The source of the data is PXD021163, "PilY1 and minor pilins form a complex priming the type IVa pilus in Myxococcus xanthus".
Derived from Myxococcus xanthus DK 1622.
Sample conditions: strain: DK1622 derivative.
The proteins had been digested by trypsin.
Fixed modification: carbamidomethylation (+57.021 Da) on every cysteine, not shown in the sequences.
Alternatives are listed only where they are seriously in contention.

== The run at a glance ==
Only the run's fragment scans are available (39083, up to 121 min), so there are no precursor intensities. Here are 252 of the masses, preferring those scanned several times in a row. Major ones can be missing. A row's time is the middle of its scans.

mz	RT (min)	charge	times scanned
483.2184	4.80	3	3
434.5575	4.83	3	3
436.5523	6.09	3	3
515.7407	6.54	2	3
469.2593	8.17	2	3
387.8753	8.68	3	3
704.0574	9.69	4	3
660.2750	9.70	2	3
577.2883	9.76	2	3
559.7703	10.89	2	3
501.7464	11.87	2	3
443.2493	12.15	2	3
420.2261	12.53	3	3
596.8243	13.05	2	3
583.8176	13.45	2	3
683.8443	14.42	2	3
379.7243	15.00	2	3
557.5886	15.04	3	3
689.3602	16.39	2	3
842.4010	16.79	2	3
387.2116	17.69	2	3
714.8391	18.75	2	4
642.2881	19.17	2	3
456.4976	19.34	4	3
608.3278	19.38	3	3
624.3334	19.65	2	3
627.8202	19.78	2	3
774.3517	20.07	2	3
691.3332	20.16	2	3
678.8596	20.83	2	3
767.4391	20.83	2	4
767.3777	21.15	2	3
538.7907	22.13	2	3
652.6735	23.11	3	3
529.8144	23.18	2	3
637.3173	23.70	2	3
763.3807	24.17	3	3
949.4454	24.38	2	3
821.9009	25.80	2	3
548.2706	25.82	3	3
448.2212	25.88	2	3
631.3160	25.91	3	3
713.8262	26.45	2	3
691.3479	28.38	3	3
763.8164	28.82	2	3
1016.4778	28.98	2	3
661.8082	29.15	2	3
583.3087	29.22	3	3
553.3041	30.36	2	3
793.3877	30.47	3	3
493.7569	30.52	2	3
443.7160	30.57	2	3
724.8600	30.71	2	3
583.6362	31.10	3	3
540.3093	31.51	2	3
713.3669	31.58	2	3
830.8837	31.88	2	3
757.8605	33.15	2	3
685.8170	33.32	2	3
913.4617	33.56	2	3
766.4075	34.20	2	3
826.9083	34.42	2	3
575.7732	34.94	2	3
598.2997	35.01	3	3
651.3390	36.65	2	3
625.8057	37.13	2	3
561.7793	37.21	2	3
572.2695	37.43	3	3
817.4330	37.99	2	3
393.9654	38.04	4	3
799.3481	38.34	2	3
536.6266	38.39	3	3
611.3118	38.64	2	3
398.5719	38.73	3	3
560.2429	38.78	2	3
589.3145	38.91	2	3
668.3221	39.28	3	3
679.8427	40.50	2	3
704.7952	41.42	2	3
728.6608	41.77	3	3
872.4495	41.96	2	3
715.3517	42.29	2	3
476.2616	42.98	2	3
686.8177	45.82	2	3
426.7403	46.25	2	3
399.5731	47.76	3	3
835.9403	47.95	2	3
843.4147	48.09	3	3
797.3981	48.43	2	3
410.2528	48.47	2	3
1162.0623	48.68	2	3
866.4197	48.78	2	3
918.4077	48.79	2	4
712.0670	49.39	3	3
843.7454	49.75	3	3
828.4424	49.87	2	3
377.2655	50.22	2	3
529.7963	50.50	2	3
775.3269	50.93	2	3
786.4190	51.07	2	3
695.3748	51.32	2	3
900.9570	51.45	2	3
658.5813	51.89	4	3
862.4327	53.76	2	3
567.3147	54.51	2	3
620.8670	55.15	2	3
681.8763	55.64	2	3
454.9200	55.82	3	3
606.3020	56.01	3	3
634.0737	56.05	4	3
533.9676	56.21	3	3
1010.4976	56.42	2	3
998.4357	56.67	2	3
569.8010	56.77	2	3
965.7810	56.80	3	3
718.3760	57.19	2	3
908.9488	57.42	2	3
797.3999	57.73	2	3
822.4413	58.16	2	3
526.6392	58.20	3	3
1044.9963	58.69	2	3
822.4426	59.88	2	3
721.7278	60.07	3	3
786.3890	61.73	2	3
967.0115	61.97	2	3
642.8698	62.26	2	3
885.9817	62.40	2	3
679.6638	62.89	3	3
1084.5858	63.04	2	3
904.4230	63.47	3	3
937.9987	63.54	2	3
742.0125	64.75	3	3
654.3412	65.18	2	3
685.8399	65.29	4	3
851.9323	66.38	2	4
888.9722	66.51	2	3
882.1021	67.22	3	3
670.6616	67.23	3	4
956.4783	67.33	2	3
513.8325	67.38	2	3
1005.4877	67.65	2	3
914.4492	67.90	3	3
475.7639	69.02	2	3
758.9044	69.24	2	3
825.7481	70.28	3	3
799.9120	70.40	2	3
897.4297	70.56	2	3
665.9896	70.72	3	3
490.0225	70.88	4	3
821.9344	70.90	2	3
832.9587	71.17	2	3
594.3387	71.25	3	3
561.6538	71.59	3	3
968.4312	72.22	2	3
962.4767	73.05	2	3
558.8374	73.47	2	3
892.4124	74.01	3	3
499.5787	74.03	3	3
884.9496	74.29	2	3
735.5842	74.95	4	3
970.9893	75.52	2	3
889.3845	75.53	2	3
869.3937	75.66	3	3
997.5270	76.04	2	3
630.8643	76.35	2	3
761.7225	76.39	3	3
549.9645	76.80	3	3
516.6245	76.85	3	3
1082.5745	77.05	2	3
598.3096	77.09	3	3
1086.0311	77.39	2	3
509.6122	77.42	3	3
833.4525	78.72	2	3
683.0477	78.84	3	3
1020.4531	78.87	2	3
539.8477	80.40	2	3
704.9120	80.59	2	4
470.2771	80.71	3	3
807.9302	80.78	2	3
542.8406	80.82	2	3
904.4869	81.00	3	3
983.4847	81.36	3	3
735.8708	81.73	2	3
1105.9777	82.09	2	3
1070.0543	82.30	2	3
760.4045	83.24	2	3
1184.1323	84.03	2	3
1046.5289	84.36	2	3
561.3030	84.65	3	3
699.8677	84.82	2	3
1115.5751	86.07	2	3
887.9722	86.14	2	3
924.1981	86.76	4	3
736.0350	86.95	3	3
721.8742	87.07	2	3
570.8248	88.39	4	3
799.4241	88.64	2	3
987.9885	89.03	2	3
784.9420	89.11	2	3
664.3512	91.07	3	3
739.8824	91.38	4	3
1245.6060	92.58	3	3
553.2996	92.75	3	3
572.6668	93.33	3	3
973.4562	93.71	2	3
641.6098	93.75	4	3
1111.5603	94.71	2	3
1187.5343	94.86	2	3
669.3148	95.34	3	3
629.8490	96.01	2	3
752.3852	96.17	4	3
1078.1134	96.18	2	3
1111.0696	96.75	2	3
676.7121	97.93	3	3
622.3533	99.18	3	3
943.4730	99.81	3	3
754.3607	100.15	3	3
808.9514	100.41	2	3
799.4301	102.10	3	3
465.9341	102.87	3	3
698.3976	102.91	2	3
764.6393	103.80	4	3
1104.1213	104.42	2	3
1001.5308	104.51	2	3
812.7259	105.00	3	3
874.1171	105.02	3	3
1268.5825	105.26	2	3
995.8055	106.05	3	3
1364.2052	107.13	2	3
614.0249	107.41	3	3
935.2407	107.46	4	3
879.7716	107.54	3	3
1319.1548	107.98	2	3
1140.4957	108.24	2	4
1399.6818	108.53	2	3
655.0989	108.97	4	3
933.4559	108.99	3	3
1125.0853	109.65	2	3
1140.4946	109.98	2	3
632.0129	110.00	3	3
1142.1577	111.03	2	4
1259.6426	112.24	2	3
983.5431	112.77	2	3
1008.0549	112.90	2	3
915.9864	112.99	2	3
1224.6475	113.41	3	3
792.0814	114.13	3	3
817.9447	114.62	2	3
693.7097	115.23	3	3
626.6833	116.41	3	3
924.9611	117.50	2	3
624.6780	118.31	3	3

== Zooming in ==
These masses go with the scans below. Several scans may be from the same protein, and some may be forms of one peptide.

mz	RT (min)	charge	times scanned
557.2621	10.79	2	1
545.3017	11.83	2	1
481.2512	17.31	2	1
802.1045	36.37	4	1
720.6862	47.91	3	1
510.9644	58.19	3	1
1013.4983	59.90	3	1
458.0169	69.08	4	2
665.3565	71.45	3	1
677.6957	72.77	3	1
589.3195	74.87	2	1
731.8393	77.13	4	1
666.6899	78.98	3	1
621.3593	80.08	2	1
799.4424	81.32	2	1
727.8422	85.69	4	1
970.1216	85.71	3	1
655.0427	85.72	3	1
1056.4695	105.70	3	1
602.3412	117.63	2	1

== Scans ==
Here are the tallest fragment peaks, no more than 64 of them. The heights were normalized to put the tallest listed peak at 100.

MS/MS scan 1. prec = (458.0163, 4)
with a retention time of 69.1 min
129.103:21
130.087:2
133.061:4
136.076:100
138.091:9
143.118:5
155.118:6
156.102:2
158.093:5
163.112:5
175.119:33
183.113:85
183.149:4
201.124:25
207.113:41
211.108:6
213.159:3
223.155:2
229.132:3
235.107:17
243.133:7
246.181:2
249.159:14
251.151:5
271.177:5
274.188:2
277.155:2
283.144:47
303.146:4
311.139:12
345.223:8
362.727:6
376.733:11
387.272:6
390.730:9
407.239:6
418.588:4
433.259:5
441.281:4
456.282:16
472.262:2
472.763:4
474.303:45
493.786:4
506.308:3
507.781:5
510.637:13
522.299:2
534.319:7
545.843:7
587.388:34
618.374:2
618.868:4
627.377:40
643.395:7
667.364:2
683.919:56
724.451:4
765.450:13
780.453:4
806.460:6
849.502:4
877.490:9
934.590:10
Peak assignments: y1 = 175.119 | y3 = 387.272 | y4 = 474.303 | y5 = 587.388 | y6 = 724.451 | y6^2 = 362.727 | y8 = 934.590 | y9^2 = 545.843 | y10^2 = 627.377 | y10^3 = 418.588 | y11^2 = 683.919 | y11^3 = 456.282 | y12^2 = 765.450 | y12^3 = 510.637 | y13^3 = 534.319 | y1-17 = 158.093 | y2-17 = 271.177 | y10-18^2 = 618.374 | y10-17^2 = 618.868 | b2-18 = 211.108 | a2 = 201.124 | AY-28 internal = 207.113 | VL internal = 213.159 | LH-28 internal = 223.155 | AY internal = 235.107 | YL-28 internal = 249.159 | LH internal = 251.151 | YL internal = 277.155 | LYR internal = 433.259 | imm(Y) = 136.076
Peptide: EVAYLYRPLHLSVLR (confident, 99%)
Source protein: Phosphoenolpyruvate-protein phosphotransferase (ptsI, Q1CY71)

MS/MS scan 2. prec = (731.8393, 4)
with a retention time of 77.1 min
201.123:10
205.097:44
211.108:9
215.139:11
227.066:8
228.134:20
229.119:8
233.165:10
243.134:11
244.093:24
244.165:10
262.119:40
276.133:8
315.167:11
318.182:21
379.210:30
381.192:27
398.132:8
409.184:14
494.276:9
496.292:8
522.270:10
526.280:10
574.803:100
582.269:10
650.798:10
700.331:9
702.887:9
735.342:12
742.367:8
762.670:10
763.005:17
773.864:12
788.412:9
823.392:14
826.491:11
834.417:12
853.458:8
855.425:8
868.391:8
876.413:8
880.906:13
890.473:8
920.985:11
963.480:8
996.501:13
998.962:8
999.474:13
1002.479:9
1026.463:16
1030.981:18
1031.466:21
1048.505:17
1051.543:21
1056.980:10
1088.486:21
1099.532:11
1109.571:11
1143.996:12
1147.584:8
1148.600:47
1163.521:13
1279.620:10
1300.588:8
Peak assignments: y3 = 379.210 | y7 = 868.391 | y9 = 1026.463 | y10 = 1163.521 | y10^2 = 582.269 | y11 = 1300.588 | y11^2 = 650.798 | y12^2 = 700.331 | y13^2 = 773.864 | y14^2 = 823.392 | y15^2 = 880.906 | y19^2 = 1030.981 | y20^2 = 1088.486 | b2 = 205.097 | b3 = 262.119 | b4 = 409.184 | b5 = 522.270 | y10-64 = 1099.532 | y19-64^2 = 998.962 | y21-17^2 = 1143.996 | a4 = 381.192 | a5 = 494.276 | GGE internal = 244.093 | GFI internal = 318.182
Peptide: GFGFIVQDGGGEDVFVHHSAINM(+15.99)DGFR (confident, 99%)
Source protein: Cold-shock protein CspC (cspC, Q1DEI3)

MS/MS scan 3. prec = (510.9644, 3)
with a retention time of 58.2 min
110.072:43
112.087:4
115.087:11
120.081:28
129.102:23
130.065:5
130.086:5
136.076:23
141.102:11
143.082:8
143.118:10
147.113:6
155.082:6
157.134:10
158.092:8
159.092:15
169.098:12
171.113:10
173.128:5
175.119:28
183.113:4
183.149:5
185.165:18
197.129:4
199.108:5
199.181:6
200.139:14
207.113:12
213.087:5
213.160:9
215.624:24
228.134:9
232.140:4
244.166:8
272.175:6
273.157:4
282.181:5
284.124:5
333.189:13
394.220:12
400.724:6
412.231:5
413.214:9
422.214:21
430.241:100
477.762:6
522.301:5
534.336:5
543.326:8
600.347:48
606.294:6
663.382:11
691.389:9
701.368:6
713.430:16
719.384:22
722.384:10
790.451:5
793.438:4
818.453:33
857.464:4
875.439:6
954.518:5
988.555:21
Peak assignments: y1 = 175.119 | y2 = 232.140 | y3 = 333.189 | y4 = 430.241 | y4^2 = 215.624 | y5 = 543.326 | y6 = 600.347 | y7 = 713.430 | b2 = 143.082 | b5 = 422.214 | b7 = 606.294 | b8 = 719.384 | b9 = 818.453 | b11 = 988.555 | y1-17 = 158.092 | y4-18 = 412.231 | y4-17 = 413.214 | y4-17^2 = 207.113 | b8-18 = 701.368 | b9-18^2 = 400.724 | a2 = 115.087 | a5 = 394.220 | a8 = 691.389 | LG-28 internal = 143.118 | LG internal = 171.113 | LV-28 internal = 185.165 | PT internal = 199.108 | LV internal = 213.160 | imm(H) = 110.072 | imm(R-17) = 112.087
Peptide: AAAAHPSLVLGLPTGR (confident, 99%)
Source protein: Glucosamine-6-phosphate isomerase (nagB, Q1CYM8)

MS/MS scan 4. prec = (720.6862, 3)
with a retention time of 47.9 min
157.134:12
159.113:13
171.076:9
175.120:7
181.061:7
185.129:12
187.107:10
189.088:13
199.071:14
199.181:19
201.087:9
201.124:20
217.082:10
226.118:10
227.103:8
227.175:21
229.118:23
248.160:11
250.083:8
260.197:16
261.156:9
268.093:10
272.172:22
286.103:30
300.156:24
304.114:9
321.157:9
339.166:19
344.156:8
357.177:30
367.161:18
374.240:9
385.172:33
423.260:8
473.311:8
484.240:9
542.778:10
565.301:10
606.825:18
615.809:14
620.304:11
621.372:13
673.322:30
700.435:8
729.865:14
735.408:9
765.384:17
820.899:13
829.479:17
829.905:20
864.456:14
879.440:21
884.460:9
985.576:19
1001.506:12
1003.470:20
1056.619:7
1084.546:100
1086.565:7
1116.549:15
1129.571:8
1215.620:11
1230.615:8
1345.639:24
Peak assignments: -
Peptide: unidentified

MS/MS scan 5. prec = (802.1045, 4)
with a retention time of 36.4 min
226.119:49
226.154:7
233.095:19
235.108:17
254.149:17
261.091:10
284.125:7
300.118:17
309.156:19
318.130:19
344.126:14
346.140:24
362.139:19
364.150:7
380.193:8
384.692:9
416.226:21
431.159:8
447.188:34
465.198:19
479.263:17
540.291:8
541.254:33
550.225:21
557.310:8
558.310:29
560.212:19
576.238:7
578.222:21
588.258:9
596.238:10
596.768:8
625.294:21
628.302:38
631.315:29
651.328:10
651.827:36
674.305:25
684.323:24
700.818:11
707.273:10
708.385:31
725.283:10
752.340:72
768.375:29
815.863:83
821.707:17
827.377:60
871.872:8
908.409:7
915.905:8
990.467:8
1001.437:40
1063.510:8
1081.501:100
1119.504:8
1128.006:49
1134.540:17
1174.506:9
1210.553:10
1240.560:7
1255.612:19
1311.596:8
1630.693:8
Peak assignments: y4 = 416.226 | y7 = 631.315 | y8 = 768.375 | y8^2 = 384.692 | y11 = 1081.501 | y11^2 = 541.254 | y12 = 1210.553 | y13^2 = 674.305 | y16^2 = 815.863 | y18^2 = 915.905 | y20^2 = 1001.437 | y23^2 = 1128.006 | y23^3 = 752.340 | y26^2 = 1240.560 | y26^3 = 827.377 | b2 = 235.108 | b3 = 364.150 | b4 = 465.198 | b5 = 596.238 | b6 = 725.283 | y12-18^2 = 596.768 | y17-17^2 = 871.872 | y23-17^2 = 1119.504 | b3-18 = 346.140 | b4-18 = 447.188 | b5-18 = 578.222 | b6-18 = 707.273 | PGA internal = 226.119 | TM internal = 233.095 | PGV internal = 254.149 | ME internal = 261.091 | EPG internal = 284.125 | SET-18 internal = 300.118 | SET internal = 318.130 | ETM-18 internal = 344.126 | ETM internal = 362.139 | PGAPG internal = 380.193 | PGAPGV internal = 479.263 | PADHE internal = 550.225
Peptide: FSETMEPGAPGVGNAEPADHEPSEHGASPSGR selected as M+1 (fairly confident, 90%)
Source protein: Phosphoenolpyruvate-protein phosphotransferase (ptsI, Q1CY71)

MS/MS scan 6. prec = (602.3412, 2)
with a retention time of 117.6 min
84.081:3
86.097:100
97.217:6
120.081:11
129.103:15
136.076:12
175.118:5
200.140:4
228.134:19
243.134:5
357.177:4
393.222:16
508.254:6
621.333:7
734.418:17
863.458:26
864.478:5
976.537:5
Peak assignments: y1 = 175.118 | y3 = 393.222 | y4 = 508.254 | y5 = 621.333 | y6 = 734.418 | y7 = 863.458 | y8 = 976.537 | b3 = 228.134 | b9-18 = 864.478 | a3 = 200.140 | LE internal = 243.134 | imm(L/I) = 86.097 | imm(F) = 120.081
Peptide: GGILELLDAFR (confident, 99%)
Source protein: Outer membrane efflux protein (MXAN_7436, Q1CVN2)

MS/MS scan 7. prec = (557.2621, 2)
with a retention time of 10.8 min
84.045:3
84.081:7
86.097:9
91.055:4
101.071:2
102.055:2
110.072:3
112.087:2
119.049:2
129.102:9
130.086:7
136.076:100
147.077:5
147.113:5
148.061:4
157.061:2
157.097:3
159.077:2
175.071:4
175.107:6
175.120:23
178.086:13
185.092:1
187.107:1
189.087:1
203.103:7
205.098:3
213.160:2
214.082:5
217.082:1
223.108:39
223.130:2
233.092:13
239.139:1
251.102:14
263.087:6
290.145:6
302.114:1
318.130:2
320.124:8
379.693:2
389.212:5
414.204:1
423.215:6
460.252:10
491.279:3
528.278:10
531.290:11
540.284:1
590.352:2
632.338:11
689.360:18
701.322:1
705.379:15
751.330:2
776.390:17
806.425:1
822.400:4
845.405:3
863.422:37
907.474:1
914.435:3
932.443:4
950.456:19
Peak assignments: y1 = 175.120 | y2 = 290.145 | y3 = 389.212 | y4 = 460.252 | y5 = 531.290 | y6 = 632.338 | y7 = 689.360 | y8 = 776.390 | y9 = 863.422 | y10 = 950.456 | b2 = 251.102 | y8-18^2 = 379.693 | y9-18 = 845.405 | y9-18^2 = 423.215 | y10-18 = 932.443 | b2-18 = 233.092 | b3-18 = 320.124 | a2 = 223.108 | SS-28 internal = 147.077 | SS-18 internal = 157.061 | GT internal = 159.077 | SS internal = 175.071 | imm(R-17) = 112.087 | imm(Y) = 136.076
Peptide: YSSSGTAAVDR (confident, 99%)
Source protein: Iron ABC transporter, ATP-binding protein (MXAN_0772, Q1DE85)

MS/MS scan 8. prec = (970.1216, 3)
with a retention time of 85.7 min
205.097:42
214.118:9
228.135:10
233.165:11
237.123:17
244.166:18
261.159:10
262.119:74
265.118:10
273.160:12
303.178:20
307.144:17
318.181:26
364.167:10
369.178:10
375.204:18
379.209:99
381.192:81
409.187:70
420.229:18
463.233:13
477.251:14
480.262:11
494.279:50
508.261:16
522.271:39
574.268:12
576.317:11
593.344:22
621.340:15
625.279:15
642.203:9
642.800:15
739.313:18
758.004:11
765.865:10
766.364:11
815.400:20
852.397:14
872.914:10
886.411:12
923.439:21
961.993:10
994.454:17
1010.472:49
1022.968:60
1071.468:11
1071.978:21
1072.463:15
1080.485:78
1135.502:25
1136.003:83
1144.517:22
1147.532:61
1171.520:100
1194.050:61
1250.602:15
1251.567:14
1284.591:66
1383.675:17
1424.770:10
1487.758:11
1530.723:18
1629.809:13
Relative to scan 2, this peptide measures about 15.99 Da lighter. Recurring here: scan 2's b2, b3, b4, b5 and y3. Moved by the same mass, divided by the ion's charge: scan 2's y7 to 852.397, y9 to 1010.472, y10 to 1147.532, y10^2 to 574.268, y11 to 1284.591.
Peak assignments: y3 = 379.209 | y5 = 625.279 | y6 = 739.313 | y7 = 852.397 | y8 = 923.439 | y9 = 1010.472 | y10 = 1147.532 | y10^2 = 574.268 | y11 = 1284.591 | y11^2 = 642.800 | y12 = 1383.675 | y13 = 1530.723 | y13^2 = 765.865 | y14 = 1629.809 | y14^2 = 815.400 | y15^2 = 872.914 | y18^2 = 994.454 | y19^2 = 1022.968 | y20^2 = 1080.485 | y21^2 = 1144.517 | y22^2 = 1194.050 | y23^2 = 1250.602 | b2 = 205.097 | b3 = 262.119 | b4 = 409.187 | b5 = 522.271 | b6 = 621.340 | y20-18^2 = 1071.468 | y20-17^2 = 1071.978 | y21-18^2 = 1135.502 | y21-17^2 = 1136.003 | a4 = 381.192 | a5 = 494.279 | a6 = 593.344 | VQ internal = 228.135 | FI-28 internal = 233.165 | FI internal = 261.159 | GFI internal = 318.181 | y13^2 13C = 766.364
Peptide: GFGFIVQDGGGEDVFVHHSAINMDGFR (confident, 99%)
Source protein: Cold-shock protein CspC (cspC, Q1DEI3)

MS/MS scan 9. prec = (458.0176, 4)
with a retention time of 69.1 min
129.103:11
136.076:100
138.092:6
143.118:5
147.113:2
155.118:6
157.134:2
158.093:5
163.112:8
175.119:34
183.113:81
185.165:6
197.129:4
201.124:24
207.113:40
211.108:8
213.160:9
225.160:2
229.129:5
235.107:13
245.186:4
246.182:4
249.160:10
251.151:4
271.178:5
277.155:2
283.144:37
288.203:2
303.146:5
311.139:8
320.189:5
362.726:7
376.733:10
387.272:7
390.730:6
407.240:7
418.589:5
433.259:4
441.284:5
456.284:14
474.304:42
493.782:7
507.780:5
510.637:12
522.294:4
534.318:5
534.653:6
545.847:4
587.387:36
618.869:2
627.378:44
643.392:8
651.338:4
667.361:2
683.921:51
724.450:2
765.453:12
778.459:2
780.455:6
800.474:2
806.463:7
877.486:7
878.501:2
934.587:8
Same precursor as scan 1 and at about the same time. Shared peaks include that scan's y9^2, y10^2, y10^3, y11^2, y11^3, y12^2, y12^3 and y13^3.
Peak assignments: y1 = 175.119 | y2 = 288.203 | y3 = 387.272 | y4 = 474.304 | y5 = 587.387 | y6 = 724.450 | y6^2 = 362.726 | y8 = 934.587 | y9^2 = 545.847 | y10^2 = 627.378 | y10^3 = 418.589 | y11^2 = 683.921 | y11^3 = 456.284 | y12^2 = 765.453 | y12^3 = 510.637 | y13^3 = 534.318 | y1-17 = 158.093 | y2-17 = 271.178 | y10-17^2 = 618.869 | b2-18 = 211.108 | a2 = 201.124 | VL-28 internal = 185.165 | AY-28 internal = 207.113 | VL internal = 213.160 | AY internal = 235.107 | YL-28 internal = 249.160 | LH internal = 251.151 | YL internal = 277.155 | LYR internal = 433.259 | imm(Y) = 136.076 | y13^3 13C = 534.653
Peptide: EVAYLYRPLHLSVLR (confident, 99%)
Source protein: Phosphoenolpyruvate-protein phosphotransferase (ptsI, Q1CY71)

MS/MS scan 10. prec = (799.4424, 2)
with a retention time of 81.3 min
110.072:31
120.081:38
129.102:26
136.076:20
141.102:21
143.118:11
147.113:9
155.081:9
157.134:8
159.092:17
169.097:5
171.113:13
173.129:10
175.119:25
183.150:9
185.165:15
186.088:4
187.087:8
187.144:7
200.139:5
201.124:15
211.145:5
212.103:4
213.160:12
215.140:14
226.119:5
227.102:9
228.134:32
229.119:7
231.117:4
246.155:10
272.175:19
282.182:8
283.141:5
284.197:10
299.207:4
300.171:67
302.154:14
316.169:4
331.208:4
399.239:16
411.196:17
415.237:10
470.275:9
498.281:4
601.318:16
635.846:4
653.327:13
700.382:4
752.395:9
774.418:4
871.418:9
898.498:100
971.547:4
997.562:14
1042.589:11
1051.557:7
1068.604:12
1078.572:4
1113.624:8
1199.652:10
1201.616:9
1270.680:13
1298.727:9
Peak assignments: y1 = 147.113 | y8 = 898.498 | y9 = 997.562 | y10 = 1068.604 | y11 = 1199.652 | b2 = 300.171 | b3 = 399.239 | b5 = 601.318 | b6 = 700.382 | y1-18 = 129.102 | a2 = 272.175 | PGQ internal = 283.141 | VMA internal = 302.154 | PGQQ internal = 411.196 | PGQQIE internal = 653.327 | imm(W) = 159.092
Peptide: LWVMAVPGQQIEVK (fairly confident, 90%)
Source protein: non-specific serine/threonine protein kinase (MXAN_4557, Q1D3P8)

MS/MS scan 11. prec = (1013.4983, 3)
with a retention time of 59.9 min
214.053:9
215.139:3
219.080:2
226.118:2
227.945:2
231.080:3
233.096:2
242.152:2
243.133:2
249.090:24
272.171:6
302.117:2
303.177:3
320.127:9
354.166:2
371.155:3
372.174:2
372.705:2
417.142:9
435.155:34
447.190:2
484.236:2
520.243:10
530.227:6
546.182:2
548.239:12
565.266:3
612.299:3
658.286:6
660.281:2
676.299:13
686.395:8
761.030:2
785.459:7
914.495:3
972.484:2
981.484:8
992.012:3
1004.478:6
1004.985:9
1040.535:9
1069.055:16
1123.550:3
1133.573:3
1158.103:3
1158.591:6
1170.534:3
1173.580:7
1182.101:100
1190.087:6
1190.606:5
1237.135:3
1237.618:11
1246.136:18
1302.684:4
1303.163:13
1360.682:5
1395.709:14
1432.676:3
Peak assignments: y2 = 303.177 | y6 = 686.395 | y7 = 785.459 | y8 = 914.495 | y18^2 = 992.012 | y19^2 = 1040.535 | y20^2 = 1069.055 | y21^2 = 1133.573 | y22^2 = 1182.101 | y23^2 = 1246.136 | y24^2 = 1302.684 | y26^2 = 1395.709 | b2 = 249.090 | b3 = 320.127 | b4 = 435.155 | b5 = 548.239 | b6 = 676.299 | b27^2 = 1432.676 | y22-17^2 = 1173.580 | y23-18^2 = 1237.135 | y23-17^2 = 1237.618 | b2-18 = 231.080 | b3-18 = 302.117 | b4-64 = 371.155 | b4-18 = 417.142 | b5-18 = 530.227 | b6-64 = 612.299 | b6-18 = 658.286 | a5 = 520.243 | M(+15.99)A internal = 219.080 | QP internal = 226.118 | IQ internal = 242.152 | M(+15.99)ADI internal = 447.190
Peptide: TM(+15.99)ADIQPEGPPPRPAAMGQYEVGIVNQR (confident, 99%)
Source protein: Uncharacterized protein (MXAN_6084, Q1CZF4)

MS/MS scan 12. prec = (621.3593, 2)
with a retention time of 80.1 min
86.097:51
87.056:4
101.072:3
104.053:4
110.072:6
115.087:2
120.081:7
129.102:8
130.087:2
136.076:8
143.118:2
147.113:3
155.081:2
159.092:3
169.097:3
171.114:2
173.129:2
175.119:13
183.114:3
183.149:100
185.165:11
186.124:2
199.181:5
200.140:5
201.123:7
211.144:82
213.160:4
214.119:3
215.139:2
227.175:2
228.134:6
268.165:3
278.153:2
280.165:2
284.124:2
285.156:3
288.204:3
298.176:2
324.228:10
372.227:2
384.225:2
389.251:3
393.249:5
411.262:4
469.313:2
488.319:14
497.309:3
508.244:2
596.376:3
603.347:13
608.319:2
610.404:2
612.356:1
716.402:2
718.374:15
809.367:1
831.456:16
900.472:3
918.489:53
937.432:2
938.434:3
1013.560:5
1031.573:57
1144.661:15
Peak assignments: y1 = 175.119 | y2 = 288.204 | y3 = 389.251 | y4 = 488.319 | y5 = 603.347 | y6 = 718.374 | y7 = 831.456 | y8 = 918.489 | y9 = 1031.573 | y10 = 1144.661 | b2 = 211.144 | b3 = 324.228 | b4 = 411.262 | y3-17 = 372.227 | y8-18 = 900.472 | y9-18 = 1013.560 | b4-18 = 393.249 | a2 = 183.149 | parent-18^2 = 612.356 | LS-28 internal = 173.129 | LS-18 internal = 183.114 | LL-28 internal = 199.181 | LS internal = 201.123 | TL internal = 215.139 | LL internal = 227.175 | imm(L/I) = 86.097
Peptide: PLLSLDDVTLR (confident, 99%)
Source protein: Iron ABC transporter, ATP-binding protein (MXAN_0772, Q1DE85)
Likely co-fragmented peptide: LVGGVAVINVGAATETEMK [z=3] - y1 = 147.113 | b2 = 213.160 | y2 = 278.153 | b6 = 497.309 | y4 = 508.244 | b7 = 596.376 | y7 = 809.367 | y9 = 937.432

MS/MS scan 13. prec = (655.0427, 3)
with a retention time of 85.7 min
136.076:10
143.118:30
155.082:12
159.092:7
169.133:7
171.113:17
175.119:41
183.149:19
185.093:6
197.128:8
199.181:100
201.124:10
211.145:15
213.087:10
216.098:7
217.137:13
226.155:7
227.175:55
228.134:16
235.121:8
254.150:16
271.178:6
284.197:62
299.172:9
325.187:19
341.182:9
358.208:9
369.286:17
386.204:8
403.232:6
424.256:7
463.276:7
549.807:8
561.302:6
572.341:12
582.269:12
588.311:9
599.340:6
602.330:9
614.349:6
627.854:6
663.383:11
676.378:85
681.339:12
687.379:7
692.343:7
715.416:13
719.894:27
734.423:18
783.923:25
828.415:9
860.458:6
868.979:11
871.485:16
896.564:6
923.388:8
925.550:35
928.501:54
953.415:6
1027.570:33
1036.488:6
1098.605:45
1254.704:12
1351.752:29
Peak assignments: y1 = 175.119 | y3 = 403.232 | y5 = 663.383 | y6 = 734.423 | y7 = 871.485 | y8 = 928.501 | y9 = 1027.570 | y10 = 1098.605 | y10^2 = 549.807 | y11^2 = 599.340 | y12 = 1254.704 | y12^2 = 627.854 | y13 = 1351.752 | y13^2 = 676.378 | y14^2 = 719.894 | y16^2 = 783.923 | y18^2 = 868.979 | b2 = 227.175 | b3 = 284.197 | y3-17 = 386.204 | y18-17^2 = 860.458 | a2 = 199.181 | LG-28 internal = 143.118 | PG internal = 155.082 | LG internal = 171.113 | SP internal = 185.093 | GAS internal = 216.098 | GIG internal = 228.134 | PGV internal = 254.150 | GIGA internal = 299.172 | PGVA internal = 325.187 | SPGV internal = 341.182 | PGVAV internal = 424.256
Peptide: LLGIGASPGVAVGHAFILDR (confident, 99%)
Source protein: Phosphoenolpyruvate-protein phosphotransferase (ptsI, Q1CY71)

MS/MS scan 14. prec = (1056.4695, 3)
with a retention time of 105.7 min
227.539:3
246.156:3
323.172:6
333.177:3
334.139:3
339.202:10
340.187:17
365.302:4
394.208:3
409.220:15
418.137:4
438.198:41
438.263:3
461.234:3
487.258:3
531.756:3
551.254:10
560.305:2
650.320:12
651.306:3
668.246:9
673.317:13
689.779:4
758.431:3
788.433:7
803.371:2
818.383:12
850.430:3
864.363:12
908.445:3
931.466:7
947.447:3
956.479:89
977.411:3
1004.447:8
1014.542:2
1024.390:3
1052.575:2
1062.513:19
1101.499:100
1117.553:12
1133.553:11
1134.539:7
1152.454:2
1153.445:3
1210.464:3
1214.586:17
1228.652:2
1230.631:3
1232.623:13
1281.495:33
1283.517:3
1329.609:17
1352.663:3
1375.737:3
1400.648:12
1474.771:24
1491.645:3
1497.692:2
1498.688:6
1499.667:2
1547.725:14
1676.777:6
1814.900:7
Peak assignments: y2 = 246.156 | y3 = 409.220 | y6 = 818.383 | y8 = 1004.447 | y9 = 1101.499 | y9^2 = 551.254 | y10 = 1214.586 | y11 = 1329.609 | y12 = 1400.648 | y13 = 1547.725 | b6 = 668.246 | b8 = 864.363 | b9 = 1024.390 | b10 = 1152.454 | b11 = 1281.495 | b12^2 = 689.779 | b13 = 1491.645 | b17^2 = 977.411 | FAD internal = 334.139 | EPL internal = 340.187 | CQE internal = 418.137 | PLEF internal = 487.258 | PLEFAD internal = 673.317
Peptide: APDHSCPVCQEPLEFADLPGEFFDYAR (confident, 99%)
Source protein: non-specific serine/threonine protein kinase (MXAN_4557, Q1D3P8)

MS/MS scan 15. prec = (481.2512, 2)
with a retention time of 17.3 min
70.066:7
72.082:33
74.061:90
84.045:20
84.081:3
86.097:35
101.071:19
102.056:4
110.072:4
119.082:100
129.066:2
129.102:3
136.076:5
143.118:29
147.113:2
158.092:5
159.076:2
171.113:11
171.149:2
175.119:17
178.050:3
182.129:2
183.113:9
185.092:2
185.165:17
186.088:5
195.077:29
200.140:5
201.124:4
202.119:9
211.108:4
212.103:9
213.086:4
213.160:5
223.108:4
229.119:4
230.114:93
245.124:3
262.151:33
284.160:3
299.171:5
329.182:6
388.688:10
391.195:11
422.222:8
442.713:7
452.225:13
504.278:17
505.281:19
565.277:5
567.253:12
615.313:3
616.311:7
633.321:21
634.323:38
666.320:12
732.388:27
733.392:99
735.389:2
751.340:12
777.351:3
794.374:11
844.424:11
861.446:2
Peak assignments: y1 = 175.119 | y2 = 262.151 | y3 = 391.195 | y4 = 504.278 | y5 = 633.321 | y6 = 732.388 | b2 = 230.114 | b3 = 329.182 | y1-17 = 158.092 | y2-17 = 245.124 | y5-18 = 615.313 | b2-18 = 212.103 | b2-17 = 213.086 | a1 = 74.061 | a2 = 202.119 | VE-28 internal = 201.124 | VE-18 internal = 211.108 | VE internal = 229.119 | imm(V) = 72.082 | imm(E-18) = 84.045 | imm(L/I) = 86.097 | imm(Q) = 101.071 | imm(E) = 102.056
Peptide: TQVELESR (confident, 99%)
Source protein: Uncharacterized protein (MXAN_6084, Q1CZF4)

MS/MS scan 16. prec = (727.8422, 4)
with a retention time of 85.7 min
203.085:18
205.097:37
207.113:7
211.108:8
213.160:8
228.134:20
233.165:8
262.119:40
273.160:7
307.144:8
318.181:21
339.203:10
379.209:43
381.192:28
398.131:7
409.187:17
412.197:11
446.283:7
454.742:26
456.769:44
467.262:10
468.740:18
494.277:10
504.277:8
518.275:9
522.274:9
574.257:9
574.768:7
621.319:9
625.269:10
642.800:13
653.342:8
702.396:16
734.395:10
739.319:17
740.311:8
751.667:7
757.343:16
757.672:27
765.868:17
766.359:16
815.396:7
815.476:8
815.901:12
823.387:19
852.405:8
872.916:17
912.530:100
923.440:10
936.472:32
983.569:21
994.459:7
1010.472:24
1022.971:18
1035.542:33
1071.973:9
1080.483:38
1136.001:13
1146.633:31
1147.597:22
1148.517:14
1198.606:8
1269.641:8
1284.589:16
The same neutral mass as scan 8, in a different charge state and at about the same time. Recurring here: that scan's y11, y11^2, y13^2, y14^2, y15^2, y18^2, y19^2 and y20^2.
Peak assignments: y3 = 379.209 | y6 = 739.319 | y7 = 852.405 | y8 = 923.440 | y9 = 1010.472 | y11 = 1284.589 | y11^2 = 642.800 | y13^2 = 765.868 | y14^2 = 815.396 | y15^2 = 872.916 | y18^2 = 994.459 | y19^2 = 1022.971 | y20^2 = 1080.483 | b2 = 205.097 | b3 = 262.119 | b4 = 409.187 | b5 = 522.274 | y20-17^2 = 1071.973 | y21-17^2 = 1136.001 | a4 = 381.192 | a5 = 494.277 | GFI internal = 318.181 | y14^2 13C = 815.901
Peptide: GFGFIVQDGGGEDVFVHHSAINMDGFR (confident, 99%)
Source protein: Cold-shock protein CspC (cspC, Q1DEI3)

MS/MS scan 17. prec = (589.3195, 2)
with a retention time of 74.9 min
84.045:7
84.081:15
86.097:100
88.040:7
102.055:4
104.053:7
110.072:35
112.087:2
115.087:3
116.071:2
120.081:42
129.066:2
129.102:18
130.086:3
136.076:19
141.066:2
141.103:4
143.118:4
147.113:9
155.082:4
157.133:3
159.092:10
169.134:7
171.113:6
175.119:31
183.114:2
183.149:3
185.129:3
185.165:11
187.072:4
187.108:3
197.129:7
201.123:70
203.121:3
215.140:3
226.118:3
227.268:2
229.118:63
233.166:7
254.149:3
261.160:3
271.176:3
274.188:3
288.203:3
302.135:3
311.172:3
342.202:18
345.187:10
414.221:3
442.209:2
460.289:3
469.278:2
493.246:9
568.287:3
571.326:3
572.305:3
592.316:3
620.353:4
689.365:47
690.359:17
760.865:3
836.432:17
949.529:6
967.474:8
Peak assignments: y1 = 147.113 | y5 = 493.246 | y6 = 592.316 | y7 = 689.365 | y7^2 = 345.187 | y8 = 836.432 | y9 = 949.529 | b2 = 229.118 | b3 = 342.202 | y1-18 = 129.102 | y1-17 = 130.086 | a1 = 88.040 | a2 = 201.123 | PV-28 internal = 169.134 | PV internal = 197.129 | LF-28 internal = 233.166 | PVG internal = 254.149 | LF internal = 261.160 | PVGG internal = 311.172 | PVGGM internal = 442.209 | imm(K-17) = 84.081 | imm(L/I) = 86.097 | imm(M) = 104.053 | imm(F) = 120.081
Peptide: DILFPVGGMTK (confident, 99%)
Source protein: tRNA-specific 2-thiouridylase MnmA (mnmA, Q1D6N0)

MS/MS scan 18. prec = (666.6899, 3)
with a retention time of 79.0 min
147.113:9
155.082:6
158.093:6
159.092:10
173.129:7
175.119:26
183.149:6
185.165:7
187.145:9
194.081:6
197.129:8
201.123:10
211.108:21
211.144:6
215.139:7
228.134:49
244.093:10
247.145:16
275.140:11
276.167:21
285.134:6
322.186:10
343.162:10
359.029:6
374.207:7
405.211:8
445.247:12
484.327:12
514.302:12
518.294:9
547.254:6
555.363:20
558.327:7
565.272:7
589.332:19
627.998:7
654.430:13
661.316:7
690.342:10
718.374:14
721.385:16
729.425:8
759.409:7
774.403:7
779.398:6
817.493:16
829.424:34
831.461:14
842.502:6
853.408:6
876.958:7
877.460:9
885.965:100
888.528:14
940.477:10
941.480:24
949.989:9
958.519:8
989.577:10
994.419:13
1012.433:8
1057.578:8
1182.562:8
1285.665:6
Peak assignments: y1 = 175.119 | y2 = 276.167 | y3 = 405.211 | y4 = 518.294 | y5 = 589.332 | y6 = 718.374 | y7 = 831.461 | y11 = 1285.665 | y12^2 = 721.385 | y14^2 = 829.424 | y15^2 = 885.965 | y16^2 = 949.989 | b2 = 228.134 | y1-17 = 158.093 | y15-18^2 = 876.958 | y15-17^2 = 877.460 | y16-17^2 = 941.480 | b2-17 = 211.108 | PL-28 internal = 183.149 | LT-28 internal = 187.145 | LT-18 internal = 197.129 | PL internal = 211.144 | LT internal = 215.139
Peptide: VQLTDRPLEDLEALETR (confident, 99%)
Source protein: non-specific serine/threonine protein kinase (MXAN_4557, Q1D3P8)

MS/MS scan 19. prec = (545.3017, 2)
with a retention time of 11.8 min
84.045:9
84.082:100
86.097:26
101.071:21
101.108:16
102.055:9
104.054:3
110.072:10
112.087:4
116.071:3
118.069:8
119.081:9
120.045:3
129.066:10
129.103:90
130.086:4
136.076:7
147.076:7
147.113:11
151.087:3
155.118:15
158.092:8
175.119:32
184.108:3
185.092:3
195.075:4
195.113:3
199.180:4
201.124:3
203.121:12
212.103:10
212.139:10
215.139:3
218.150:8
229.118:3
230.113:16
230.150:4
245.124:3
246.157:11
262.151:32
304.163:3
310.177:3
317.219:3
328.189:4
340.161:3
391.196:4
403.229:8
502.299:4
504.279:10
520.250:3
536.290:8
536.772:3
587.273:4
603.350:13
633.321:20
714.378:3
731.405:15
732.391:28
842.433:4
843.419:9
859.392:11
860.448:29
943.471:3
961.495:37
Compared with scan 15, this peptide measures about 128.10 Da heavier. Recurring here: that scan's y1, y2, y3, y4, y5 and y6.
Peak assignments: y1 = 175.119 | y2 = 262.151 | y3 = 391.196 | y4 = 504.279 | y5 = 633.321 | y6 = 732.391 | y7 = 860.448 | y8 = 961.495 | b2 = 230.150 | y1-17 = 158.092 | y2-17 = 245.124 | y6-18 = 714.378 | y7-18 = 842.433 | y7-17 = 843.419 | b2-18 = 212.139 | a1 = 101.108 | parent-18^2 = 536.290 | imm(E-18) = 84.045 | imm(K-17) = 84.082 | imm(L/I) = 86.097 | imm(Q) = 101.071 | imm(E) = 102.055 | imm(R-17) = 112.087
Peptide: KTQVELESR (confident, 99%)
Source protein: Uncharacterized protein (MXAN_6084, Q1CZF4)
Likely co-fragmented peptide: GATQQTVVER [z=2] - b2 = 129.066 | b3 = 230.113 | y2 = 304.163 | y3 = 403.229 | y4 = 502.299 | y5 = 603.350 | y6 = 731.405

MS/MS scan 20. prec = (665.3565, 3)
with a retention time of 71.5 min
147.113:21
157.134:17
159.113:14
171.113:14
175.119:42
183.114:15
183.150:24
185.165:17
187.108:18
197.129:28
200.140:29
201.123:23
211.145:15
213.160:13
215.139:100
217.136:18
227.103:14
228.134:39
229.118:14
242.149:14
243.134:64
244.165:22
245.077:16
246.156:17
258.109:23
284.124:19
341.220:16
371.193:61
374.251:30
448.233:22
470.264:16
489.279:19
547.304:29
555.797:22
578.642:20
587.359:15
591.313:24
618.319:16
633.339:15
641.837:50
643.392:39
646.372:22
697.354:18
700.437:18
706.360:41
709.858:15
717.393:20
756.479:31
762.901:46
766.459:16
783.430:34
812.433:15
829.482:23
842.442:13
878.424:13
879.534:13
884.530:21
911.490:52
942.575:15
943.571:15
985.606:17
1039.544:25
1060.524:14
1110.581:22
Peak assignments: y1 = 175.119 | y3 = 448.233 | y4 = 547.304 | y5 = 646.372 | y6 = 783.430 | y8 = 911.490 | y9 = 1039.544 | y10 = 1110.581 | y10^2 = 555.797 | y11^2 = 591.313 | y12^2 = 641.837 | y13^2 = 706.360 | y14^2 = 762.901 | y15^2 = 812.433 | b2 = 243.134 | b3 = 371.193 | b4 = 470.264 | y13-18^2 = 697.354 | a2 = 215.139 | VL-28 internal = 185.165 | VL internal = 213.160 | EQ internal = 258.109
Peptide: LEQVLETAAQGAHVVLCR (confident, 99%)
Source protein: non-specific serine/threonine protein kinase (MXAN_4557, Q1D3P8)
Likely co-fragmented peptide: AGVIKEPALQTQINALVAR [z=3] - b3 = 228.134 | y2 = 246.156 | b4 = 341.220 | y6 = 643.392 | b9 = 879.534 | y8 = 884.530

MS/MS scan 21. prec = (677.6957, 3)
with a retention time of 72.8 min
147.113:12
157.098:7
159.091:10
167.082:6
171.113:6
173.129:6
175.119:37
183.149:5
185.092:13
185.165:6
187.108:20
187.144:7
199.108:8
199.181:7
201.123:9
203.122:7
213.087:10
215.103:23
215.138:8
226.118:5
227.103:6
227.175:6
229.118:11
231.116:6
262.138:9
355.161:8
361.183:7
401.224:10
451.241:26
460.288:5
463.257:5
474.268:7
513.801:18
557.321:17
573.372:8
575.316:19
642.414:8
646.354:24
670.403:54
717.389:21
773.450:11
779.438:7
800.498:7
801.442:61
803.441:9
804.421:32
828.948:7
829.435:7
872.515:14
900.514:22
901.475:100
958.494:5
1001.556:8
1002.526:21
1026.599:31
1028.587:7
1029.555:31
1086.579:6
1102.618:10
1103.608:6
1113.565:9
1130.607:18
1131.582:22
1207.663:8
Peak assignments: y1 = 175.119 | y3 = 361.183 | y4 = 474.268 | y5 = 575.316 | y6 = 646.354 | y7 = 717.389 | y8 = 804.421 | y9 = 901.475 | y9^2 = 451.241 | y10 = 1002.526 | b5 = 557.321 | b6 = 670.403 | b7 = 801.442 | b8 = 900.514 | b9 = 1029.555 | b10 = 1130.607 | a6 = 642.414 | a7 = 773.450 | a8 = 872.515 | a9 = 1001.556 | VG internal = 157.098 | PS-18 internal = 167.082 | GI internal = 171.113 | PS internal = 185.092 | TI-28 internal = 187.144 | TP internal = 199.108 | VE-28 internal = 201.123 | MV-28 internal = 203.122 | TI internal = 215.138 | VE internal = 229.118 | MV internal = 231.116 | VGIM internal = 401.224
Peptide: RFPVGIMVETPSAATIADR (confident, 99%)
Source protein: Phosphoenolpyruvate-protein phosphotransferase (ptsI, Q1CY71)
Likely co-fragmented peptide: DVLPEQVLITAR [z=2] - b2 = 215.103 | y4 = 460.288 | y5 = 573.372 | y7 = 800.498 | y9 = 1026.599

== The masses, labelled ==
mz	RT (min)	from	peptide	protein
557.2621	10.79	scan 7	YSSSGTAAVDR	Iron ABC transporter, ATP-binding protein (Q1DE85)
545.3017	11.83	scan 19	KTQVELESR	Uncharacterized protein (Q1CZF4)
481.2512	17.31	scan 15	TQVELESR	Uncharacterized protein (Q1CZF4)
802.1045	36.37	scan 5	FSETMEPGAPGVGNAEPADHEPSEHGASPSGR selected as M+1	ptsI
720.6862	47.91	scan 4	unlabelled	-
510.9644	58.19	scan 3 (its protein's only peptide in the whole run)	AAAAHPSLVLGLPTGR	nagB (rests on one peptide)
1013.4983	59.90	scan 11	TM(+15.99)ADIQPEGPPPRPAAMGQYEVGIVNQR	Uncharacterized protein (Q1CZF4)
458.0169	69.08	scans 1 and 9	EVAYLYRPLHLSVLR	ptsI
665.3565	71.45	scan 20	LEQVLETAAQGAHVVLCR	non-specific serine/threonine protein kinase (Q1D3P8)
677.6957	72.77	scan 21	RFPVGIMVETPSAATIADR	ptsI
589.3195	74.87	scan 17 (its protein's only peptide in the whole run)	DILFPVGGMTK	mnmA (rests on one peptide)
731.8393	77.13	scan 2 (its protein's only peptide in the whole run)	GFGFIVQDGGGEDVFVHHSAINM(+15.99)DGFR	cspC (rests on one peptide)
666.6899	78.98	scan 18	VQLTDRPLEDLEALETR	non-specific serine/threonine protein kinase (Q1D3P8)
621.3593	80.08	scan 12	PLLSLDDVTLR	Iron ABC transporter, ATP-binding protein (Q1DE85)
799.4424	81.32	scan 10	LWVMAVPGQQIEVK	non-specific serine/threonine protein kinase (Q1D3P8)
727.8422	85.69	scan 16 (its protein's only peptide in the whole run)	GFGFIVQDGGGEDVFVHHSAINMDGFR	cspC (rests on one peptide)
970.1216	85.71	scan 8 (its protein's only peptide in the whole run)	GFGFIVQDGGGEDVFVHHSAINMDGFR	cspC (rests on one peptide)
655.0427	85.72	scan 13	LLGIGASPGVAVGHAFILDR	ptsI
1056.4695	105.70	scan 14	APDHSCPVCQEPLEFADLPGEFFDYAR	non-specific serine/threonine protein kinase (Q1D3P8)
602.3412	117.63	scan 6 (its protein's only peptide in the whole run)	GGILELLDAFR	Outer membrane efflux protein (Q1CVN2) (rests on one peptide)

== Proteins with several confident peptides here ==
- Scans 1, 5, 9, 13 and 21: 4 peptides of Phosphoenolpyruvate-protein phosphotransferase (ptsI, Q1CY71). These scans cover residues 11-30, 433-451, 479-493 and 583-614 of its 617 residues.
- Scans 7 and 12: 2 peptides of Iron ABC transporter, ATP-binding protein (MXAN_0772, Q1DE85). These scans cover residues 2-23 of its 352 residues.
- Scans 10, 14, 18 and 20: 4 peptides of non-specific serine/threonine protein kinase (MXAN_4557, Q1D3P8). These scans cover residues 140-166, 247-264, 346-362 and 1038-1051 of its 1056 residues.
- Scans 11, 15 and 19: 3 peptides of Uncharacterized protein (MXAN_6084, Q1CZF4). These scans cover residues 3-11 and 56-83 of its 155 residues.